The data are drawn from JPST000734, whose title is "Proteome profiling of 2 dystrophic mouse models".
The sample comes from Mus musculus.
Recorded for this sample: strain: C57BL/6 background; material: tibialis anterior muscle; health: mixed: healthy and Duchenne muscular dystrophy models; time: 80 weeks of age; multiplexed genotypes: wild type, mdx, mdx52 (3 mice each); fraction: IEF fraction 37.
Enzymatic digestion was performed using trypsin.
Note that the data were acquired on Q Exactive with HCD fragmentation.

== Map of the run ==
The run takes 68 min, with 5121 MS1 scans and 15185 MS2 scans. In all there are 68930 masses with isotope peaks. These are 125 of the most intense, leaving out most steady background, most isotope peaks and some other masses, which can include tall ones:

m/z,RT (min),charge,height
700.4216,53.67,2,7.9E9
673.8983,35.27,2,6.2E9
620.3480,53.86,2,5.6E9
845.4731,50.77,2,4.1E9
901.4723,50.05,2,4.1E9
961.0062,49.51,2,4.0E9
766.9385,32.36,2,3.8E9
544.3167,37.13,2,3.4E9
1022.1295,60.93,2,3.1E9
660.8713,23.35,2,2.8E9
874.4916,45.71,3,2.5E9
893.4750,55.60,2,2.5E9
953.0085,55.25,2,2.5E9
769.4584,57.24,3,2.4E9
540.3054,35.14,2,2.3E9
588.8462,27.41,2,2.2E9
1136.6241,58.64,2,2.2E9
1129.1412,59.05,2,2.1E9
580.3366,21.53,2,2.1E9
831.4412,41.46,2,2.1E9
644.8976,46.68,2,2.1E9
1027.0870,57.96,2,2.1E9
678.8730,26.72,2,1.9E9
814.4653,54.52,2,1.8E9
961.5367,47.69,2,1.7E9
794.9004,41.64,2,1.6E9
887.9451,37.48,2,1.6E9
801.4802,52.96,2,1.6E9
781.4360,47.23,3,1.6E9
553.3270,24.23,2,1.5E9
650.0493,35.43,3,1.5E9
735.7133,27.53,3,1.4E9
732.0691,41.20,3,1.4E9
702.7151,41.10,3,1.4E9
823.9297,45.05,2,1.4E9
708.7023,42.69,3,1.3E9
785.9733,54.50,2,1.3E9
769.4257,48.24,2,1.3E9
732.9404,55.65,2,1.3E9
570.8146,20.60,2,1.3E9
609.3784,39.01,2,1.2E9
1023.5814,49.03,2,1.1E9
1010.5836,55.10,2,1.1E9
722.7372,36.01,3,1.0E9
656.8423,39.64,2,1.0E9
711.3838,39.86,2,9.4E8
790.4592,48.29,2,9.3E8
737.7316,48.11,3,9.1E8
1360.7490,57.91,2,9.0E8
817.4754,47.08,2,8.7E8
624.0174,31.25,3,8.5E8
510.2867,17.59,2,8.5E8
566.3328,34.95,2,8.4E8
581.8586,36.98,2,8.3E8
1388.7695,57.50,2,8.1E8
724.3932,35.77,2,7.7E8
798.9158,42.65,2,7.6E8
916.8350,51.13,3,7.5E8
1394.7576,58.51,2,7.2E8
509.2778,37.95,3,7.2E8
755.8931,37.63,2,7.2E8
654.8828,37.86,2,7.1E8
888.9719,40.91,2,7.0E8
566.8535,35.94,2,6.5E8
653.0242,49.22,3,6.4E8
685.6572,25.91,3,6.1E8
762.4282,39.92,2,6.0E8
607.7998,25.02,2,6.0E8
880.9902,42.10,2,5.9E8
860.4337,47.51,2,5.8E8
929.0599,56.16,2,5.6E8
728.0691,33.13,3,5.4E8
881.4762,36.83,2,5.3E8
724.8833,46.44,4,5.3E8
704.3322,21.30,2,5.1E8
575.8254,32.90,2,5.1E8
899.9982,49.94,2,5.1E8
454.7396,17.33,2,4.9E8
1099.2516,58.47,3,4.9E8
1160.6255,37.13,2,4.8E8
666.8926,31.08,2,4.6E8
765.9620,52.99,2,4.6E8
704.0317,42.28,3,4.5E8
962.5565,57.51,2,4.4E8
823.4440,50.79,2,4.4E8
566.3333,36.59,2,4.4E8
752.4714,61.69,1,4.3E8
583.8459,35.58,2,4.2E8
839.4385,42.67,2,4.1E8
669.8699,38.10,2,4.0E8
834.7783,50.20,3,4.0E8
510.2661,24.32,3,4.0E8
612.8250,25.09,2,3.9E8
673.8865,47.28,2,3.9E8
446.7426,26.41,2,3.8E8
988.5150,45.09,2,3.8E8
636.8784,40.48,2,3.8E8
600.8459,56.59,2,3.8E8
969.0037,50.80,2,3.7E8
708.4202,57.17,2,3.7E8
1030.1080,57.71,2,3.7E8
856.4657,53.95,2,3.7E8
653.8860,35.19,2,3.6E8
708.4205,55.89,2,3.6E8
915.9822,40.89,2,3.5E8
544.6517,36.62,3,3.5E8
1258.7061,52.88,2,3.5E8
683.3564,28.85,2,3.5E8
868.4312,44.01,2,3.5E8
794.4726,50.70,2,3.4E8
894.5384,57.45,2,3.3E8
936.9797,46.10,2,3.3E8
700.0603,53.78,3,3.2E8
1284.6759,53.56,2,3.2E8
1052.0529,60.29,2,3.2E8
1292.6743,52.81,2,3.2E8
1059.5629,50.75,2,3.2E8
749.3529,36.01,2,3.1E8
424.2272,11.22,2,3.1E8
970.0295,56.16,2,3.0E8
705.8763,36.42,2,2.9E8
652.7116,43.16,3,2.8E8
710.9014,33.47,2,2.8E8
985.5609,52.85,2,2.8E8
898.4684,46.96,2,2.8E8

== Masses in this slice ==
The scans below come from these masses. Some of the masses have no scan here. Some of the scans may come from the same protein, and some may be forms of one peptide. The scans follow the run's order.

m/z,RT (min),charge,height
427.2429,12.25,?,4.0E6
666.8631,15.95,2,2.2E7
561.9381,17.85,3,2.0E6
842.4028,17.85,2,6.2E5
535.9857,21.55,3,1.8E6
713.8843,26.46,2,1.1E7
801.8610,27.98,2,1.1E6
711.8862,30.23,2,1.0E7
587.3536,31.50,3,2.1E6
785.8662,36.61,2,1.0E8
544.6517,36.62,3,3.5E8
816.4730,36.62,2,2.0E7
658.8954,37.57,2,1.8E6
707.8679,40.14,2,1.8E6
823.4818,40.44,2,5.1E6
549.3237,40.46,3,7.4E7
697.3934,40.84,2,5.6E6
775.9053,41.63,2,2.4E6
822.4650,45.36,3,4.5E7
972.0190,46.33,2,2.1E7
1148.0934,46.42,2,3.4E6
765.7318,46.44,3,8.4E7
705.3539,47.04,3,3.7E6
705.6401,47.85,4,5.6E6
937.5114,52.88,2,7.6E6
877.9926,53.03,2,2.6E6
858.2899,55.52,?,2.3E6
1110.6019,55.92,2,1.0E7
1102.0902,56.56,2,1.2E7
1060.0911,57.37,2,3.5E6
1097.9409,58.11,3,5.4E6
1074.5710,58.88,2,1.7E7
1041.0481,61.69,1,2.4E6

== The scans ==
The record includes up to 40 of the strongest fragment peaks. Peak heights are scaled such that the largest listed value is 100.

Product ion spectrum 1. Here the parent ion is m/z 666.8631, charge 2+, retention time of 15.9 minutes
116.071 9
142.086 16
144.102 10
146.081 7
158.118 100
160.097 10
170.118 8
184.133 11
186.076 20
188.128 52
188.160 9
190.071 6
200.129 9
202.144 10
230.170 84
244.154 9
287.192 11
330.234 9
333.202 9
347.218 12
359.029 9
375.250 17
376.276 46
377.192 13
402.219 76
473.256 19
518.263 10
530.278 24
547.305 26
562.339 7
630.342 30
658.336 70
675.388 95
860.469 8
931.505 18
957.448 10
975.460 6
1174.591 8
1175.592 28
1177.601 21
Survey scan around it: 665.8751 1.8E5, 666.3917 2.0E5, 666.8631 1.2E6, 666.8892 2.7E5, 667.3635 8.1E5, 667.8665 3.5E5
Rank 1: (tmt)-GDAGQP(ox)GEK(tmt) - probable, 90%
Peak identities:
* 376.276 = y1
* 562.339 = y3
* 675.388 = y4
* 860.469 = y6
* 931.505 = y7
* 287.192 = b1
* 402.219 = b2
* 473.256 = b3
* 530.278 = b4
* 658.336 = b5
* 957.448 = b8
* 630.342 = a5
* 230.170 = whole tag

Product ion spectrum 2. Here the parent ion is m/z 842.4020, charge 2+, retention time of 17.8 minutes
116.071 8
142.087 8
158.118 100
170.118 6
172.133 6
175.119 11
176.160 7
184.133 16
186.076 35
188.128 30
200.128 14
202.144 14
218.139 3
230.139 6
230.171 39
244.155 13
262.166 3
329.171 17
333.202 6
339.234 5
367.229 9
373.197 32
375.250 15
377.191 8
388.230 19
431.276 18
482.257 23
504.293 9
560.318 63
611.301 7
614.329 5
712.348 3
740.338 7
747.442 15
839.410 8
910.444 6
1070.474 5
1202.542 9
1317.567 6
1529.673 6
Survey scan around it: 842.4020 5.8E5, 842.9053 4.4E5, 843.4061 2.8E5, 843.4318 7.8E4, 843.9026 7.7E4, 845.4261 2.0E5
Rank 1: (tmt)-HDEEVAC(cam)PEGGVR - secure, 99%
Peak identities:
* 175.119 = y1
* 388.230 = y4
* 614.329 = y6
* 1202.542 = y11
* 1317.567 = y12
* 367.229 = b1
* 482.257 = b2
* 611.301 = b3
* 740.338 = b4
* 839.410 = b5
* 910.444 = b6
* 1070.474 = b7
* 339.234 = a1
* 712.348 = a4
* 230.171 = whole tag

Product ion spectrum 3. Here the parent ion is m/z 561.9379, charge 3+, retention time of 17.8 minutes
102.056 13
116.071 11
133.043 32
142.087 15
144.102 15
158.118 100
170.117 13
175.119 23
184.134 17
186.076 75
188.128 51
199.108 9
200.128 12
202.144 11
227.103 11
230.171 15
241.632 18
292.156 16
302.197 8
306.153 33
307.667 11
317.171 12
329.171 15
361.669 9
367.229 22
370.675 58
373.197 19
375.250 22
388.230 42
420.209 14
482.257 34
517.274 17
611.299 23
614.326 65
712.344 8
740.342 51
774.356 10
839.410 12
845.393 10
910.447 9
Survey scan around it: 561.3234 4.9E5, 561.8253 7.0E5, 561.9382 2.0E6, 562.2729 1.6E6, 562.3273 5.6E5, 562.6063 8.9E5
Same neutral mass as scan 2, in a different charge state and at about the same time. The peaks in common include that scan's b2, b3, b4, b5, b6, y1, y4 and y6.
Rank 1: (tmt)-HDEEVAC(cam)PEGGVR - secure, 99%
Peak identities:
* 175.119 = y1
* 388.230 = y4
* 517.274 = y5
* 614.326 = y6
* 307.667 = y6^2
* 774.356 = y7
* 845.393 = y8
* 367.229 = b1
* 482.257 = b2
* 241.632 = b2^2
* 611.299 = b3
* 306.153 = b3^2
* 740.342 = b4
* 370.675 = b4^2
* 839.410 = b5
* 420.209 = b5^2
* 910.447 = b6
* 361.669 = b4-H2O^2
* 712.344 = a4
* 199.108 = int. PE-CO
* 227.103 = int. PE
* 102.056 = immonium E
* 133.043 = immonium C(cam)
* 230.171 = whole tag

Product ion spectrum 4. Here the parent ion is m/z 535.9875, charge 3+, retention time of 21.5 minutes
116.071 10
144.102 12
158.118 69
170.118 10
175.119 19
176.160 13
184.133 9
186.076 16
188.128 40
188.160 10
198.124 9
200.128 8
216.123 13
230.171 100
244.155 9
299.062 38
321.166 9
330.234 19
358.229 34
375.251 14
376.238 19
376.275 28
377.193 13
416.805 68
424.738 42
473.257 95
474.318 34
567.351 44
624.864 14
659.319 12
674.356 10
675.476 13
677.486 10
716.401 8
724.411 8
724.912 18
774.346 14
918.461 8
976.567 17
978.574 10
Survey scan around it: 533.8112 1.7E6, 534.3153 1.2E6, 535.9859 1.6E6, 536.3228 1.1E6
Rank 1: (tmt)-QN(deam)ADDVK(tmt)K(tmt) - probable, 95%
Peak identities:
* 376.275 = y1
* 416.805 = y3^2
* 474.318 = y4^2
* 567.351 = y6^2
* 624.864 = y7^2
* 358.229 = b1
* 473.257 = b2
* 659.319 = b4
* 774.346 = b5
* 330.234 = a1
* 230.171 = whole tag

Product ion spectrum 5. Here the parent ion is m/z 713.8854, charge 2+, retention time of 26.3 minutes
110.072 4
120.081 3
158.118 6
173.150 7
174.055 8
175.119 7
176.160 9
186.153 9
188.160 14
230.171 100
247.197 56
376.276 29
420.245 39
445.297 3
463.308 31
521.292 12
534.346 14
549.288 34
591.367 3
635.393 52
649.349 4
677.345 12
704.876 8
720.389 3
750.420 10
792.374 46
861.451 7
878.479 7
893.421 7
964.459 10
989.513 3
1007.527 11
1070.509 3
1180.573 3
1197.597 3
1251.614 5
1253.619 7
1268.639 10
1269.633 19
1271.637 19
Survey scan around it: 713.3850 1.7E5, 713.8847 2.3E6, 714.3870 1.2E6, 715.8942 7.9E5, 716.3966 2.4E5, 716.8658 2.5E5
Rank 1: (tmt)-W(kyn)EQDTASK(tmt) - probable, 90%
Peak identities:
* 376.276 = y1
* 463.308 = y2
* 534.346 = y3
* 635.393 = y4
* 750.420 = y5
* 878.479 = y6
* 1007.527 = y7
* 420.245 = b1
* 549.288 = b2
* 677.345 = b3
* 792.374 = b4
* 893.421 = b5
* 964.459 = b6
* 445.297 = y2-H2O
* 861.451 = y6-NH3
* 989.513 = y7-H2O
* 521.292 = a2
* 649.349 = a3
* 704.876 = prec-H2O^2
* 230.171 = whole tag

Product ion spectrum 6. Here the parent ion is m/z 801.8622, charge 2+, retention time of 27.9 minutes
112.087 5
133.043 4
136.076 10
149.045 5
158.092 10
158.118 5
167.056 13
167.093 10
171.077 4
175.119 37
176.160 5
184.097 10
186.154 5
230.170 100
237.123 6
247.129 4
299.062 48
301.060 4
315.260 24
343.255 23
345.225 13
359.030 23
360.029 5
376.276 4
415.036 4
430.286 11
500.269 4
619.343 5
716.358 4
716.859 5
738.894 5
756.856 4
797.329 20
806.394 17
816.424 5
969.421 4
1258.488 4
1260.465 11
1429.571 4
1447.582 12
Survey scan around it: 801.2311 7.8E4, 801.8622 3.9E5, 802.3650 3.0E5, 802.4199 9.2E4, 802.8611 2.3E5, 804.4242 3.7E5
Rank 1: (tmt)-LSTC(cam)DM(diox)C(cam)EVAR - probable, 90%
Peak identities:
* 175.119 = y1
* 345.225 = y3
* 797.329 = y6
* 1260.465 = y10
* 343.255 = b1
* 430.286 = b2
* 806.394 = b5
* 969.421 = b6
* 1258.488 = b8
* 158.092 = y1-NH3
* 315.260 = a1
* 112.087 = immonium R-NH3
* 133.043 = immonium C(cam)
* 230.170 = whole tag

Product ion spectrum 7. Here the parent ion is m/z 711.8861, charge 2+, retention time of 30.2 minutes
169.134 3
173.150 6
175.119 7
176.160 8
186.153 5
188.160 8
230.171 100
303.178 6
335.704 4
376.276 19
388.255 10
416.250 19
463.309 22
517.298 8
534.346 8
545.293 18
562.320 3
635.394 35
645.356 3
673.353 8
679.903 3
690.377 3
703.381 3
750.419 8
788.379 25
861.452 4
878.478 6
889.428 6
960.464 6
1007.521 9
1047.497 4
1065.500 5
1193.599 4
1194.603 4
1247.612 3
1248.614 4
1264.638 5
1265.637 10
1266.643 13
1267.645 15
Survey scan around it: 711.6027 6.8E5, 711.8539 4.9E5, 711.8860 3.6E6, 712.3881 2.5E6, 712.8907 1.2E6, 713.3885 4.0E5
Compared with scan 5, this peptide measures about 4.00 Da lighter. Shared peaks include that scan's y1, y2, y3, y4, y5, y6 and y7. Shifted by that mass: scan 5's b1 to 416.250, b2 to 545.293, b3 to 673.353, b4 to 788.379, b5 to 889.428.
Rank 1: (tmt)-WEQDTASK(tmt) - secure, 99%
Peak identities:
* 376.276 = y1
* 463.309 = y2
* 534.346 = y3
* 635.394 = y4
* 750.419 = y5
* 878.478 = y6
* 1007.521 = y7
* 416.250 = b1
* 545.293 = b2
* 673.353 = b3
* 788.379 = b4
* 889.428 = b5
* 960.464 = b6
* 1047.497 = b7
* 861.452 = y6-NH3
* 388.255 = a1
* 517.298 = a2
* 645.356 = a3
* 230.171 = whole tag

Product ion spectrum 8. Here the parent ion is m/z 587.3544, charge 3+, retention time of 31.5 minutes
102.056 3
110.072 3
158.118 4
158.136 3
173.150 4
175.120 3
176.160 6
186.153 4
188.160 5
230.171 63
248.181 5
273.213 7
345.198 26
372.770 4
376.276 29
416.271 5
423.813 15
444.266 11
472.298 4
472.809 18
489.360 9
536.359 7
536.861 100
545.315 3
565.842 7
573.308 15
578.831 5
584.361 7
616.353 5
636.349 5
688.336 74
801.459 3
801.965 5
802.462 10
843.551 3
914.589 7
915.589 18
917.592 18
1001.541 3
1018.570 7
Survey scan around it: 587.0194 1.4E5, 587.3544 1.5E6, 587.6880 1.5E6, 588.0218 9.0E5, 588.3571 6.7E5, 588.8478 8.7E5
Rank 1: (tmt)-DVEDPEK(tmt)IK(tmt) - secure, 99%
Peak identities:
* 376.276 = y1
* 489.360 = y2
* 423.813 = y3^2
* 536.861 = y5^2
* 345.198 = b1
* 444.266 = b2
* 573.308 = b3
* 688.336 = b4
* 636.349 = b7^2
* 416.271 = a2
* 545.315 = a3
* 584.361 = int. PEK(tmt)
* 102.056 = immonium E
* 230.171 = whole tag

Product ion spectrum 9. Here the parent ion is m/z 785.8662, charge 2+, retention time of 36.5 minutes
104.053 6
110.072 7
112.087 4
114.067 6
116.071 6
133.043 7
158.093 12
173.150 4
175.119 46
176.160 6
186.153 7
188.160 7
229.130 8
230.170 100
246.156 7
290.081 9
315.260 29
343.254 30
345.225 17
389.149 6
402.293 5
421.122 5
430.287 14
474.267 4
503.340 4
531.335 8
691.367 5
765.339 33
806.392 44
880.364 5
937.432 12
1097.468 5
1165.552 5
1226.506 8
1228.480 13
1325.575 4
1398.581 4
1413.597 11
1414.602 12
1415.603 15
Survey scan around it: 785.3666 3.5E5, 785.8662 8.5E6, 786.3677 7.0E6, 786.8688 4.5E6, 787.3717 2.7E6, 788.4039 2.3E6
Compared with scan 6, the neutral mass is about 31.99 Da lighter. The peaks in common include scan 6's b1, b2, b5, y1 and y3. Moved by the same mass: that scan's b6 to 937.432, b8 to 1226.506, y6 to 765.339, y10 to 1228.480.
Rank 1: (tmt)-LSTC(cam)DMC(cam)EVAR - secure, 99%
Peak identities:
* 175.119 = y1
* 246.156 = y2
* 345.225 = y3
* 474.267 = y4
* 765.339 = y6
* 880.364 = y7
* 1228.480 = y10
* 343.254 = b1
* 430.287 = b2
* 531.335 = b3
* 691.367 = b4
* 806.392 = b5
* 937.432 = b6
* 1097.468 = b7
* 1226.506 = b8
* 1325.575 = b9
* 158.093 = y1-NH3
* 229.130 = y2-NH3
* 315.260 = a1
* 402.293 = a2
* 503.340 = a3
* 290.081 = int. C(cam)E
* 389.149 = int. C(cam)EV
* 421.122 = int. MC(cam)E
* 104.053 = immonium M
* 112.087 = immonium R-NH3
* 133.043 = immonium C(cam)
* 230.170 = whole tag

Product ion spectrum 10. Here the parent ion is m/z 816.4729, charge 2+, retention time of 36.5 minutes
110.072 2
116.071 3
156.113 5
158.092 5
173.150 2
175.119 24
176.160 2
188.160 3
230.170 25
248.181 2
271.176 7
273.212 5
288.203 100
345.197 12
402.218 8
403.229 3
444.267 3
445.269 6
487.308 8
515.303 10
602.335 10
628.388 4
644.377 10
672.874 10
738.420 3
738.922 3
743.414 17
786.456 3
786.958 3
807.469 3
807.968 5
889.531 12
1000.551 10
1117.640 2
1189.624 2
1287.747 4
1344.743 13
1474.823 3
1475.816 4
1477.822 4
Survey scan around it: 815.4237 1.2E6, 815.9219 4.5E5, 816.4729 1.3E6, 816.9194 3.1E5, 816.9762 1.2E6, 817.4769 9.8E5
Rank 1: (tmt)-DGIIDK(tmt)EDLR - secure, 99%
Peak identities:
* 175.119 = y1
* 288.203 = y2
* 403.229 = y3
* 889.531 = y5
* 445.269 = y5^2
* 1117.640 = y7
* 1287.747 = y9
* 644.377 = y9^2
* 345.197 = b1
* 402.218 = b2
* 515.303 = b3
* 628.388 = b4
* 743.414 = b5
* 1344.743 = b8
* 672.874 = b8^2
* 158.092 = y1-NH3
* 271.176 = y2-NH3
* 487.308 = a3
* 807.469 = prec-H2O^2
* 602.335 = int. DK(tmt)E
* 230.170 = whole tag
* 807.968 = prec-H2O^2 isotope

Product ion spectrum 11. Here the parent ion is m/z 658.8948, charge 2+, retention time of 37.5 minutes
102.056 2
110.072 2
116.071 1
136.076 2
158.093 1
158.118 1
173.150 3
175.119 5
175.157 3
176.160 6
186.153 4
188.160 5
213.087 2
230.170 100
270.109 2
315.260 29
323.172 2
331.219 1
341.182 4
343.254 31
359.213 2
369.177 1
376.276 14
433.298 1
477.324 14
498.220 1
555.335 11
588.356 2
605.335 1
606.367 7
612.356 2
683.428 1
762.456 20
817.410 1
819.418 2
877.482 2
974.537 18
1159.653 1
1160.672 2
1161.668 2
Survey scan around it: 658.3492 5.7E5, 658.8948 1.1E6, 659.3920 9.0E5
Rank 1: (tmt)-LPDGVETK(tmt) - secure, 99%
Peak identities:
* 376.276 = y1
* 477.324 = y2
* 606.367 = y3
* 762.456 = y5
* 877.482 = y6
* 974.537 = y7
* 343.254 = b1
* 555.335 = b3
* 612.356 = b4
* 588.356 = y3-H2O
* 315.260 = a1
* 213.087 = int. PD
* 270.109 = int. PDG
* 369.177 = int. PDGV
* 498.220 = int. PDGVE
* 102.056 = immonium E
* 230.170 = whole tag

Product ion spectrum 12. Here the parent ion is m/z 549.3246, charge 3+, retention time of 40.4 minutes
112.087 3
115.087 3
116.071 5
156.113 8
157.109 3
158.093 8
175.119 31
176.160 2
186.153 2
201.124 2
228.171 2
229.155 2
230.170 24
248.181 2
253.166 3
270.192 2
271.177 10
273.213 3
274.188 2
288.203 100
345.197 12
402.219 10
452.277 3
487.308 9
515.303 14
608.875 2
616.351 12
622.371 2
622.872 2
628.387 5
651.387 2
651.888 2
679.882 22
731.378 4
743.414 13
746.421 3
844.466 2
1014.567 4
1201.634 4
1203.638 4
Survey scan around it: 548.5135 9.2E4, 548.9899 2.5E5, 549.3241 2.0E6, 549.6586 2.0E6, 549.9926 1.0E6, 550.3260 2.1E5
Compared with scan 10, this peptide measures about 14.02 Da heavier. The peaks in common include that scan's b1, b2, b3, b4, b5, y1 and y2. Shifted by that mass, divided by the ion's charge: that scan's b8^2 to 679.882, y5^2 to 452.277, y9^2 to 651.387.
Rank 1: (tmt)-DGIIDK(tmt)E(me)DLR - probable, 85%
Peak identities:
* 175.119 = y1
* 288.203 = y2
* 452.277 = y5^2
* 622.872 = y8^2
* 651.387 = y9^2
* 345.197 = b1
* 402.219 = b2
* 515.303 = b3
* 628.387 = b4
* 743.414 = b5
* 622.371 = b7^2
* 679.882 = b8^2
* 157.109 = y1-H2O
* 158.093 = y1-NH3
* 270.192 = y2-H2O
* 271.177 = y2-NH3
* 487.308 = a3
* 616.351 = int. DK(tmt)E(me)
* 731.378 = int. DK(tmt)E(me)D
* 112.087 = immonium R-NH3
* 230.170 = whole tag
* 651.888 = y9^2 isotope

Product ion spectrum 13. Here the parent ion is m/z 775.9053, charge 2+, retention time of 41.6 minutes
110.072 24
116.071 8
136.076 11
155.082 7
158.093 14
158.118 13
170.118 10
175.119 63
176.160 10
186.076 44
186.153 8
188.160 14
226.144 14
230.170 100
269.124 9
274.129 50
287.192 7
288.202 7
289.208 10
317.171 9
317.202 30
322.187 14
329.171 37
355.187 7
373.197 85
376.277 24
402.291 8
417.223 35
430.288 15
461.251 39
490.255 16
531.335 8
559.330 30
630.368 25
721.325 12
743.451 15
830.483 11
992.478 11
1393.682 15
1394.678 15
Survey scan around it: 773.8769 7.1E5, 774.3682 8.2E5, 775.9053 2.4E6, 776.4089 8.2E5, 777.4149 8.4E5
Rank 1: (tmt)-SLEALSPGNYDR - probable, 95%
Peak identities:
* 175.119 = y1
* 721.325 = y6
* 992.478 = y9
* 317.202 = b1
* 430.288 = b2
* 559.330 = b3
* 630.368 = b4
* 743.451 = b5
* 830.483 = b6
* 158.093 = y1-NH3
* 289.208 = a1
* 402.291 = a2
* 531.335 = a3
* 269.124 = int. PGN
* 136.076 = immonium Y
* 230.170 = whole tag

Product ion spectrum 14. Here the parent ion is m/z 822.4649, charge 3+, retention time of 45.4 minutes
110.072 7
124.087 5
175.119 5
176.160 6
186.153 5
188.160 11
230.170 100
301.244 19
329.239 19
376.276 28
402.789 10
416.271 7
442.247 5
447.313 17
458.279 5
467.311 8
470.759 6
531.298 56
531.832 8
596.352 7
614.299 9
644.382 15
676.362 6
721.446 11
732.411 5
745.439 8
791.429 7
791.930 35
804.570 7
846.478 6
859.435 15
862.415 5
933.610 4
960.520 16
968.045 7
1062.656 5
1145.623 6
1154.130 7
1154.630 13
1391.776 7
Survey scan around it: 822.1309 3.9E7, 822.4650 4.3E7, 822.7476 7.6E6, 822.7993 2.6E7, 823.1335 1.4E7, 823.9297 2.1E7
Rank 1: (tmt)-VSDLTTNLAEEEEK(tmt)AK(tmt) with an M+1 precursor - secure, 99%
Peak identities:
* 376.276 = y1
* 447.313 = y2
* 804.570 = y3
* 402.789 = y3^2
* 933.610 = y4
* 467.311 = y4^2
* 1062.656 = y5
* 531.832 = y5^2
* 596.352 = y6^2
* 1391.776 = y8
* 329.239 = b1
* 416.271 = b2
* 531.298 = b3
* 644.382 = b4
* 846.478 = b6
* 960.520 = b7
* 301.244 = a1
* 230.170 = whole tag

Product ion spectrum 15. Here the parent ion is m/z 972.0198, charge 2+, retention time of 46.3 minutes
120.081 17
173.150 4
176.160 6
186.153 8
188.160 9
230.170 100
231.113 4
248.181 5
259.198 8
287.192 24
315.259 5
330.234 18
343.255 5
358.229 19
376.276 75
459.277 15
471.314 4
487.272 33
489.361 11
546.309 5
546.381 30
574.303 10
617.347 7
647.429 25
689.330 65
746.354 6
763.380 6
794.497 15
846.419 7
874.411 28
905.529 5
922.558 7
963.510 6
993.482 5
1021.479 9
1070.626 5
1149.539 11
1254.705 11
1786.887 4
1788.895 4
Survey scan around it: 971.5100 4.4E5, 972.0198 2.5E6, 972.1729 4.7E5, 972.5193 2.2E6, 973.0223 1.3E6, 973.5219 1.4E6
Rank 1: (tmt)-GAESDGQFQFTGIK(tmt) - secure, 99%
Peak identities:
* 376.276 = y1
* 489.361 = y2
* 546.381 = y3
* 647.429 = y4
* 794.497 = y5
* 922.558 = y6
* 1254.705 = y9
* 287.192 = b1
* 358.229 = b2
* 487.272 = b3
* 574.303 = b4
* 689.330 = b5
* 746.354 = b6
* 874.411 = b7
* 1021.479 = b8
* 1149.539 = b9
* 905.529 = y6-NH3
* 259.198 = a1
* 330.234 = a2
* 459.277 = a3
* 546.309 = a4
* 846.419 = a7
* 993.482 = a8
* 963.510 = prec-NH3^2
* 120.081 = immonium F
* 230.170 = whole tag

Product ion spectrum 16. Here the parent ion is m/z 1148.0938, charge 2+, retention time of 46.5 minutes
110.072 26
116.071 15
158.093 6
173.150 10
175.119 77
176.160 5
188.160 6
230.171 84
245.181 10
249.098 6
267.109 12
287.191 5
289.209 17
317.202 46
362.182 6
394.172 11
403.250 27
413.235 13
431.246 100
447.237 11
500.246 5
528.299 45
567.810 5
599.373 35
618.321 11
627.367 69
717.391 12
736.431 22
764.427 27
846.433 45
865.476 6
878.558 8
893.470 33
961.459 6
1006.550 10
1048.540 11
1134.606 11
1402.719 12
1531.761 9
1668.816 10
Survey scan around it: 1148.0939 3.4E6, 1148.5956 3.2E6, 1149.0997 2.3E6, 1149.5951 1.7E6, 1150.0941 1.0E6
Rank 1: (tmt)-SNPVHEIQSLDEVTNLDR - secure, 99%
Peak identities:
* 175.119 = y1
* 618.321 = y5
* 717.391 = y6
* 846.433 = y7
* 961.459 = y8
* 1402.719 = y12
* 1531.761 = y13
* 1668.816 = y14
* 317.202 = b1
* 431.246 = b2
* 528.299 = b3
* 627.367 = b4
* 764.427 = b5
* 893.470 = b6
* 1006.550 = b7
* 1134.606 = b8
* 158.093 = y1-NH3
* 500.246 = y4-NH3
* 413.235 = b2-H2O
* 289.209 = a1
* 403.250 = a2
* 599.373 = a4
* 736.431 = a5
* 865.476 = a6
* 249.098 = int. HE-H2O
* 267.109 = int. HE
* 110.072 = immonium H
* 230.171 = whole tag

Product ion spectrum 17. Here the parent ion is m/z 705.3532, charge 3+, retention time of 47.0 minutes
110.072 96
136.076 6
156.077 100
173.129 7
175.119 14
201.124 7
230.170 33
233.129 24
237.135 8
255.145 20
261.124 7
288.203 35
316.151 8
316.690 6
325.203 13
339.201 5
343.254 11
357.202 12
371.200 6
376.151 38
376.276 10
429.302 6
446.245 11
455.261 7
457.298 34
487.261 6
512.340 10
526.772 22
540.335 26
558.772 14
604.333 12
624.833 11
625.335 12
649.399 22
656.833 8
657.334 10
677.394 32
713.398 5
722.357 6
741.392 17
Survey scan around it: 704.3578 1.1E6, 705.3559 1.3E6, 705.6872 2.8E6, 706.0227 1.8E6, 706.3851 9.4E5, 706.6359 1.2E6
Rank 1: (tmt)-LNM(ox)HPYDLTVDSLDVH - probable, 85%
Peak identities:
* 156.077 = y1
* 255.145 = y2
* 343.254 = b1
* 457.298 = b2
* 604.333 = b3
* 741.392 = b4
* 371.200 = b4^2
* 558.772 = b7^2
* 237.135 = y2-H2O
* 233.129 = y4-H2O^2
* 540.335 = b3-CH4SO
* 677.394 = b4-CH4SO
* 656.833 = b9-H2O^2
* 429.302 = a2
* 713.398 = a4
* 173.129 = int. TV-CO
* 201.124 = int. TV
* 261.124 = int. PY
* 316.151 = int. TVD
* 376.151 = int. PYD
* 110.072 = immonium H
* 136.076 = immonium Y
* 230.170 = whole tag
* 657.334 = b9-H2O^2 isotope

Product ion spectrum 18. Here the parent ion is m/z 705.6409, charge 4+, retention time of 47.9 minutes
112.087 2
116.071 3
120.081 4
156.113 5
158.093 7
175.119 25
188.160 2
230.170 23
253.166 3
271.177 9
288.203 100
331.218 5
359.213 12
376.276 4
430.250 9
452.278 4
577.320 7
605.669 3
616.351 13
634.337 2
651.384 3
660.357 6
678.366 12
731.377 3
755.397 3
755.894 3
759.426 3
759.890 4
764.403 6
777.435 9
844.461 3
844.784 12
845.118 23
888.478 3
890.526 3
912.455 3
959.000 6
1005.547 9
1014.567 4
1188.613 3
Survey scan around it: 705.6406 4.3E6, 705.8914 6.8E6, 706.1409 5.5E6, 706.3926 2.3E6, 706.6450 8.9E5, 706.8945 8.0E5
Compared with scan 12, the neutral mass is about 1173.58 Da heavier. The peaks in common include scan 12's y1, y2, y5^2 and y9^2.
Rank 1: (tmt)-EAFTVIDQNRDGIIDK(tmt)E(me)DLR - favoured, 75%; else (tmt)-EAFTVIDQNRDGIIDK(tmt)ED(me)LR - outside chance, 15%
Peak identities (top candidate):
* 175.119 = y1
* 288.203 = y2
* 452.278 = y5^2
* 651.384 = y9^2
* 605.669 = y13^3
* 359.213 = b1
* 430.250 = b2
* 577.320 = b3
* 678.366 = b4
* 777.435 = b5
* 890.526 = b6
* 1005.547 = b7
* 759.890 = b11^2
* 959.000 = b15^2
* 844.784 = b18^3
* 158.093 = y1-NH3
* 271.177 = y2-NH3
* 660.357 = b4-H2O
* 759.426 = b5-H2O
* 331.218 = a1
* 616.351 = int. DK(tmt)E(me)
* 731.377 = int. DK(tmt)E(me)D
* 112.087 = immonium R-NH3
* 120.081 = immonium F
* 230.170 = whole tag
* 845.118 = b18^3 isotope

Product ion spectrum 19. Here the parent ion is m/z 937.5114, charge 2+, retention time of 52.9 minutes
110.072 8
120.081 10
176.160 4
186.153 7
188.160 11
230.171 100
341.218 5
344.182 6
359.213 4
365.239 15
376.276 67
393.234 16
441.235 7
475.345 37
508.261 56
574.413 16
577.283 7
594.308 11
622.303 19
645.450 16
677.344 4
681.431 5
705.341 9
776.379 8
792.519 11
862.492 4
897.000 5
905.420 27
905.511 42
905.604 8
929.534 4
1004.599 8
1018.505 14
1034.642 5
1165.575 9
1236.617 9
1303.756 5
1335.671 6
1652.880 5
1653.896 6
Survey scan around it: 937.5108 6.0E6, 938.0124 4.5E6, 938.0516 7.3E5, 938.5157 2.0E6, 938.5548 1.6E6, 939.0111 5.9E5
Rank 1: (tmt)-YDNM(ox)AELFAVVK(tmt) - secure, 99%
Peak identities:
* 376.276 = y1
* 475.345 = y2
* 574.413 = y3
* 645.450 = y4
* 792.519 = y5
* 905.604 = y6
* 1034.642 = y7
* 393.234 = b1
* 508.261 = b2
* 622.303 = b3
* 705.341 = b4-CH4SO
* 776.379 = b5-CH4SO
* 905.420 = b6-CH4SO
* 1018.505 = b7-CH4SO
* 1165.575 = b8-CH4SO
* 1236.617 = b9-CH4SO
* 1335.671 = b10-CH4SO
* 365.239 = a1
* 594.308 = a3
* 905.511 = prec-CH4SO^2
* 120.081 = immonium F
* 230.171 = whole tag

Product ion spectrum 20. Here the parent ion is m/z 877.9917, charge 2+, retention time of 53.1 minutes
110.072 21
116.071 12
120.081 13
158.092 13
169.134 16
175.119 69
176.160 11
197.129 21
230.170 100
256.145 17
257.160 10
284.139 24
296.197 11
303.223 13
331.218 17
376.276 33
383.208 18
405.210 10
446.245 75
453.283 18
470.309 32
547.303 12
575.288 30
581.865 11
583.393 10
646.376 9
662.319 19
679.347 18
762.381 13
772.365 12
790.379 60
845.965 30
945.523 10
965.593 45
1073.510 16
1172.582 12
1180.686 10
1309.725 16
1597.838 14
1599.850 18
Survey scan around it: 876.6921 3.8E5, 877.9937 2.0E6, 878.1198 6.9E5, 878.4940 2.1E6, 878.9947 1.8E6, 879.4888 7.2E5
Rank 1: (tmt)-TDESQPWVLPVVR - secure, 99%
Peak identities:
* 175.119 = y1
* 470.309 = y4
* 583.393 = y5
* 965.593 = y8
* 1180.686 = y10
* 1309.725 = y11
* 331.218 = b1
* 446.245 = b2
* 575.288 = b3
* 662.319 = b4
* 790.379 = b5
* 1073.510 = b7
* 1172.582 = b8
* 158.092 = y1-NH3
* 257.160 = y2-NH3
* 453.283 = y4-NH3
* 772.365 = b5-H2O
* 303.223 = a1
* 762.381 = a5
* 169.134 = int. PV-CO
* 197.129 = int. PV
* 256.145 = int. PW-CO
* 284.139 = int. PW
* 296.197 = int. PVV
* 383.208 = int. PWV
* 230.170 = whole tag

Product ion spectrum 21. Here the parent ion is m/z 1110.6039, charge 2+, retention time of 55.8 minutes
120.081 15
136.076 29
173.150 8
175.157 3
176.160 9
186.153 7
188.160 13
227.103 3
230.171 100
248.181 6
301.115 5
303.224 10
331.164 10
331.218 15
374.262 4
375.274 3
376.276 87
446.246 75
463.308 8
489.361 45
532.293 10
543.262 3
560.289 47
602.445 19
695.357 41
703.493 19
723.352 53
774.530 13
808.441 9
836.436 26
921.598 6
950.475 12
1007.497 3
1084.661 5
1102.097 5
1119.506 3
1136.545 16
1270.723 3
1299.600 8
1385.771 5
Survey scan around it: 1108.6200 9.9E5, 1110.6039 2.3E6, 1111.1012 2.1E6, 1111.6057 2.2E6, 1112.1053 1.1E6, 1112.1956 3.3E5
Rank 1: (tmt)-TDNYINGEYFATIIK(tmt) - secure, 99%
Peak identities:
* 376.276 = y1
* 489.361 = y2
* 602.445 = y3
* 703.493 = y4
* 774.530 = y5
* 921.598 = y6
* 1084.661 = y7
* 1270.723 = y9
* 331.218 = b1
* 446.246 = b2
* 560.289 = b3
* 723.352 = b4
* 836.436 = b5
* 950.475 = b6
* 1007.497 = b7
* 1136.545 = b8
* 1299.600 = b9
* 543.262 = b3-NH3
* 303.224 = a1
* 532.293 = a3
* 695.357 = a4
* 808.441 = a5
* 1102.097 = prec-NH3^2
* 301.115 = int. NGE
* 120.081 = immonium F
* 136.076 = immonium Y
* 230.171 = whole tag

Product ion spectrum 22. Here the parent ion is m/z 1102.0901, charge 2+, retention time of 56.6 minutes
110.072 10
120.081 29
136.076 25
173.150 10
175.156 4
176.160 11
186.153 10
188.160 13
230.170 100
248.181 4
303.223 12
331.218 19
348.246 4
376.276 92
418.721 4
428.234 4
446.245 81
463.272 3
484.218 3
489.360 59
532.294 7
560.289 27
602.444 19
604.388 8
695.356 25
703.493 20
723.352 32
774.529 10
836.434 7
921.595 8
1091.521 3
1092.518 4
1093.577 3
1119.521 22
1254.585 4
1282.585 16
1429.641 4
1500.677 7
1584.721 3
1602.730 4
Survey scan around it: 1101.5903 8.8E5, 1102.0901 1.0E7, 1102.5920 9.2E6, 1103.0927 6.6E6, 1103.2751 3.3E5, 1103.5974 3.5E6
Against scan 21, this peptide measures about 17.03 Da lighter. The peaks in common include scan 21's b4, b5, y1, y2, y3, y4, y5 and y6. Shifted by that mass: scan 21's b8 to 1119.521, b9 to 1282.585.
Rank 1: (tmt)-TDNYIN(-nh3)GEYFATIIK(tmt) - favoured, 70%
Peak identities:
* 376.276 = y1
* 489.360 = y2
* 602.444 = y3
* 703.493 = y4
* 774.529 = y5
* 921.595 = y6
* 331.218 = b1
* 446.245 = b2
* 560.289 = b3
* 723.352 = b4
* 836.434 = b5
* 1119.521 = b8
* 1282.585 = b9
* 1429.641 = b10
* 1500.677 = b11
* 428.234 = b2-H2O
* 1584.721 = b12-NH3
* 303.223 = a1
* 532.294 = a3
* 695.356 = a4
* 1091.521 = a8
* 1254.585 = a9
* 1093.577 = prec-NH3^2
* 120.081 = immonium F
* 136.076 = immonium Y
* 230.170 = whole tag
* 1092.518 = a8 isotope

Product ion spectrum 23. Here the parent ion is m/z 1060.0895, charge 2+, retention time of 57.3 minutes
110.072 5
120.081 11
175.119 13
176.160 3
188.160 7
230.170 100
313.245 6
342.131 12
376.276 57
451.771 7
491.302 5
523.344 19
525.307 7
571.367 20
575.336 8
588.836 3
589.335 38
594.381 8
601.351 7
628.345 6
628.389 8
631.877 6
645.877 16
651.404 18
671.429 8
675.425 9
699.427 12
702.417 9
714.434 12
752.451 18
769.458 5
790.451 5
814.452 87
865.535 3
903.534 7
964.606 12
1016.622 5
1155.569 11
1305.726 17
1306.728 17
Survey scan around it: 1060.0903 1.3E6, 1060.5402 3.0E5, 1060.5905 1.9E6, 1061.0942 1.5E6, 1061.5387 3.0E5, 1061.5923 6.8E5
Rank 1: (tmt)-LK(succ)GADPEDVITGAFK(tmt) - probable, 90%
Peak identities:
* 376.276 = y1
* 523.344 = y2
* 594.381 = y3
* 651.404 = y4
* 752.451 = y5
* 865.535 = y6
* 964.606 = y7
* 1305.726 = y10
* 571.367 = b2
* 628.389 = b3
* 699.427 = b4
* 814.452 = b5
* 1155.569 = b8
* 671.429 = a4
* 342.131 = int. DPE
* 120.081 = immonium F
* 230.170 = whole tag
* 1306.728 = y10 isotope

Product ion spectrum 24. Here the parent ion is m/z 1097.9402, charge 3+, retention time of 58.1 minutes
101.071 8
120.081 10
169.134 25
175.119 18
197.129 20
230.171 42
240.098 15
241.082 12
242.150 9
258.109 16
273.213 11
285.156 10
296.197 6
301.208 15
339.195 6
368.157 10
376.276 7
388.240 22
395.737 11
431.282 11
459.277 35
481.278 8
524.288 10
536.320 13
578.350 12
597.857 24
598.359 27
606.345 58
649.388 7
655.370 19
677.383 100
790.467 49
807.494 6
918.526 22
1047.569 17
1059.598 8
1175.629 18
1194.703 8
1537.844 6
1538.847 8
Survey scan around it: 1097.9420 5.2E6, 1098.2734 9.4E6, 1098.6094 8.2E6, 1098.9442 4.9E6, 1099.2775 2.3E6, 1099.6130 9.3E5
Rank 1: (tmt)-ASAFALQEQPVVNAVIDDATK(tmt)EVVYR - secure, 99%
Peak identities:
* 175.119 = y1
* 536.320 = y4
* 1194.703 = y8
* 597.857 = y8^2
* 655.370 = y9^2
* 1537.844 = y11
* 301.208 = b1
* 388.240 = b2
* 459.277 = b3
* 606.345 = b4
* 677.383 = b5
* 790.467 = b6
* 918.526 = b7
* 1047.569 = b8
* 1175.629 = b9
* 273.213 = a1
* 431.282 = a3
* 578.350 = a4
* 649.388 = a5
* 169.134 = int. PV-CO
* 197.129 = int. PV
* 240.098 = int. QE-H2O
* 242.150 = int. LQ
* 258.109 = int. QE
* 285.156 = int. VNA
* 296.197 = int. PVV
* 481.278 = int. PVVNA
* 101.071 = immonium Q
* 120.081 = immonium F
* 230.171 = whole tag
* 598.359 = y8^2 isotope
* 1538.847 = y11 isotope

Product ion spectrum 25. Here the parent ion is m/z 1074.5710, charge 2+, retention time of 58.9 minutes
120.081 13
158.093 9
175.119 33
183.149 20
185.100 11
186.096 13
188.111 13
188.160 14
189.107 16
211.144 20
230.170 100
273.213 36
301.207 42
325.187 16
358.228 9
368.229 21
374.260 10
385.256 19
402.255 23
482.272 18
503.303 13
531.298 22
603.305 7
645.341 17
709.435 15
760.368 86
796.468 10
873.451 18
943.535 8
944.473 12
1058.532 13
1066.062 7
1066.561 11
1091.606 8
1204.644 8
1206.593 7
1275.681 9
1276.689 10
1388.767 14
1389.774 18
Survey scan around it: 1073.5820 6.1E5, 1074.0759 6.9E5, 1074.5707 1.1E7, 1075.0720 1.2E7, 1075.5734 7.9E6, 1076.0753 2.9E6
Rank 1: (tmt)-ATENDIANFFSPLNPIR - secure, 99%
Peak identities:
* 175.119 = y1
* 385.256 = y3
* 709.435 = y6
* 796.468 = y7
* 943.535 = y8
* 1204.644 = y10
* 1275.681 = y11
* 1388.767 = y12
* 301.207 = b1
* 402.255 = b2
* 531.298 = b3
* 645.341 = b4
* 760.368 = b5
* 873.451 = b6
* 1058.532 = b8
* 158.093 = y1-NH3
* 368.229 = y3-NH3
* 482.272 = y4-NH3
* 273.213 = a1
* 374.260 = a2
* 503.303 = a3
* 1066.062 = prec-NH3^2
* 183.149 = int. PL-CO
* 211.144 = int. PL
* 325.187 = int. PLN
* 120.081 = immonium F
* 230.170 = whole tag
* 1066.561 = prec-NH3^2 isotope
* 1276.689 = y11 isotope
* 1389.774 = y12 isotope

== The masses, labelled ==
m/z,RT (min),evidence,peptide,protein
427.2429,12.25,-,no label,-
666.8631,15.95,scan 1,(tmt)-GDAGQP(ox)GEK(tmt),Col3a1
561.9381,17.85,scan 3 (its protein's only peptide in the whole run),(tmt)-HDEEVAC(cam)PEGGVR,Loxl2 (rests on one peptide)
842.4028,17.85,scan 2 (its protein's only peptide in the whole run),(tmt)-HDEEVAC(cam)PEGGVR,Loxl2 (rests on one peptide)
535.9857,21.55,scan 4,(tmt)-QN(deam)ADDVK(tmt)K(tmt),Lamb1
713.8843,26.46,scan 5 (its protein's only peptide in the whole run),(tmt)-W(kyn)EQDTASK(tmt),Smtnl2 (rests on one peptide)
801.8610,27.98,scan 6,(tmt)-LSTC(cam)DM(diox)C(cam)EVAR,Ampd1
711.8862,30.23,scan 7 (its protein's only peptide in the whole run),(tmt)-WEQDTASK(tmt),Smtnl2 (rests on one peptide)
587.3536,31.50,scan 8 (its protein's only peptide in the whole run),(tmt)-DVEDPEK(tmt)IK(tmt),Etfrf1 (rests on one peptide)
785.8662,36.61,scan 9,(tmt)-LSTC(cam)DMC(cam)EVAR,Ampd1
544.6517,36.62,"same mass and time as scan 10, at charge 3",(tmt)-DGIIDK(tmt)EDLR,Myl11
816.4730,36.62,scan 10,(tmt)-DGIIDK(tmt)EDLR,Myl11
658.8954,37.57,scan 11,(tmt)-LPDGVETK(tmt),Hspb3
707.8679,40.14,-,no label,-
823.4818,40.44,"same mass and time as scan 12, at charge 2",(tmt)-DGIIDK(tmt)E(me)DLR,Myl11
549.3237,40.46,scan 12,(tmt)-DGIIDK(tmt)E(me)DLR,Myl11
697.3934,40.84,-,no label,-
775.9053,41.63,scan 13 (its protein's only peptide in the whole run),(tmt)-SLEALSPGNYDR,Prune2 (rests on one peptide)
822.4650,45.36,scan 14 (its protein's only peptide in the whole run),(tmt)-VSDLTTNLAEEEEK(tmt)AK(tmt) with an M+1 precursor,Myh11 (rests on one peptide)
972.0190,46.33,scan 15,(tmt)-GAESDGQFQFTGIK(tmt),Atp5mk
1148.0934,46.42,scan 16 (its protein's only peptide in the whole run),(tmt)-SNPVHEIQSLDEVTNLDR,Erp44 (rests on one peptide)
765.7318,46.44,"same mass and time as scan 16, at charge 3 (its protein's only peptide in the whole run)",(tmt)-SNPVHEIQSLDEVTNLDR,Erp44 (rests on one peptide)
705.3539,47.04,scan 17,(tmt)-LNM(ox)HPYDLTVDSLDVH,Ampd1
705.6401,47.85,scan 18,(tmt)-EAFTVIDQNRDGIIDK(tmt)E(me)DLR (site uncertain),Myl11
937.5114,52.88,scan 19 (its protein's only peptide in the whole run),(tmt)-YDNM(ox)AELFAVVK(tmt),Vps28 (rests on one peptide)
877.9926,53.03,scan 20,(tmt)-TDESQPWVLPVVR,Got1
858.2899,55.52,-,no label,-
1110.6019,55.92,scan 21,(tmt)-TDNYINGEYFATIIK(tmt),Ampd1
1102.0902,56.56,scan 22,(tmt)-TDNYIN(-nh3)GEYFATIIK(tmt) (uncertain),"Ampd1, if the peptide is right"
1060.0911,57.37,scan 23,(tmt)-LK(succ)GADPEDVITGAFK(tmt),Myl11
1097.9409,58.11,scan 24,(tmt)-ASAFALQEQPVVNAVIDDATK(tmt)EVVYR,Dlst
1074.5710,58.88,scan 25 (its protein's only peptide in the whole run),(tmt)-ATENDIANFFSPLNPIR,Hnrnph3 (rests on one peptide)
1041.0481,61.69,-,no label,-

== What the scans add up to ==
- Scans 6, 9, 17 and 21: 3 peptides of AMP deaminase 1 (Ampd1, Q3V1D3). These scans cover residues 346-361, 392-406 and 672-682 of its 745 residues. Scan 22 may belong here too.
- Scans 10, 12, 18 and 23: 3 peptides of Myosin regulatory light chain 11 (Myl11, P97457). These scans cover residues 32-51 and 91-105 of its 169 residues.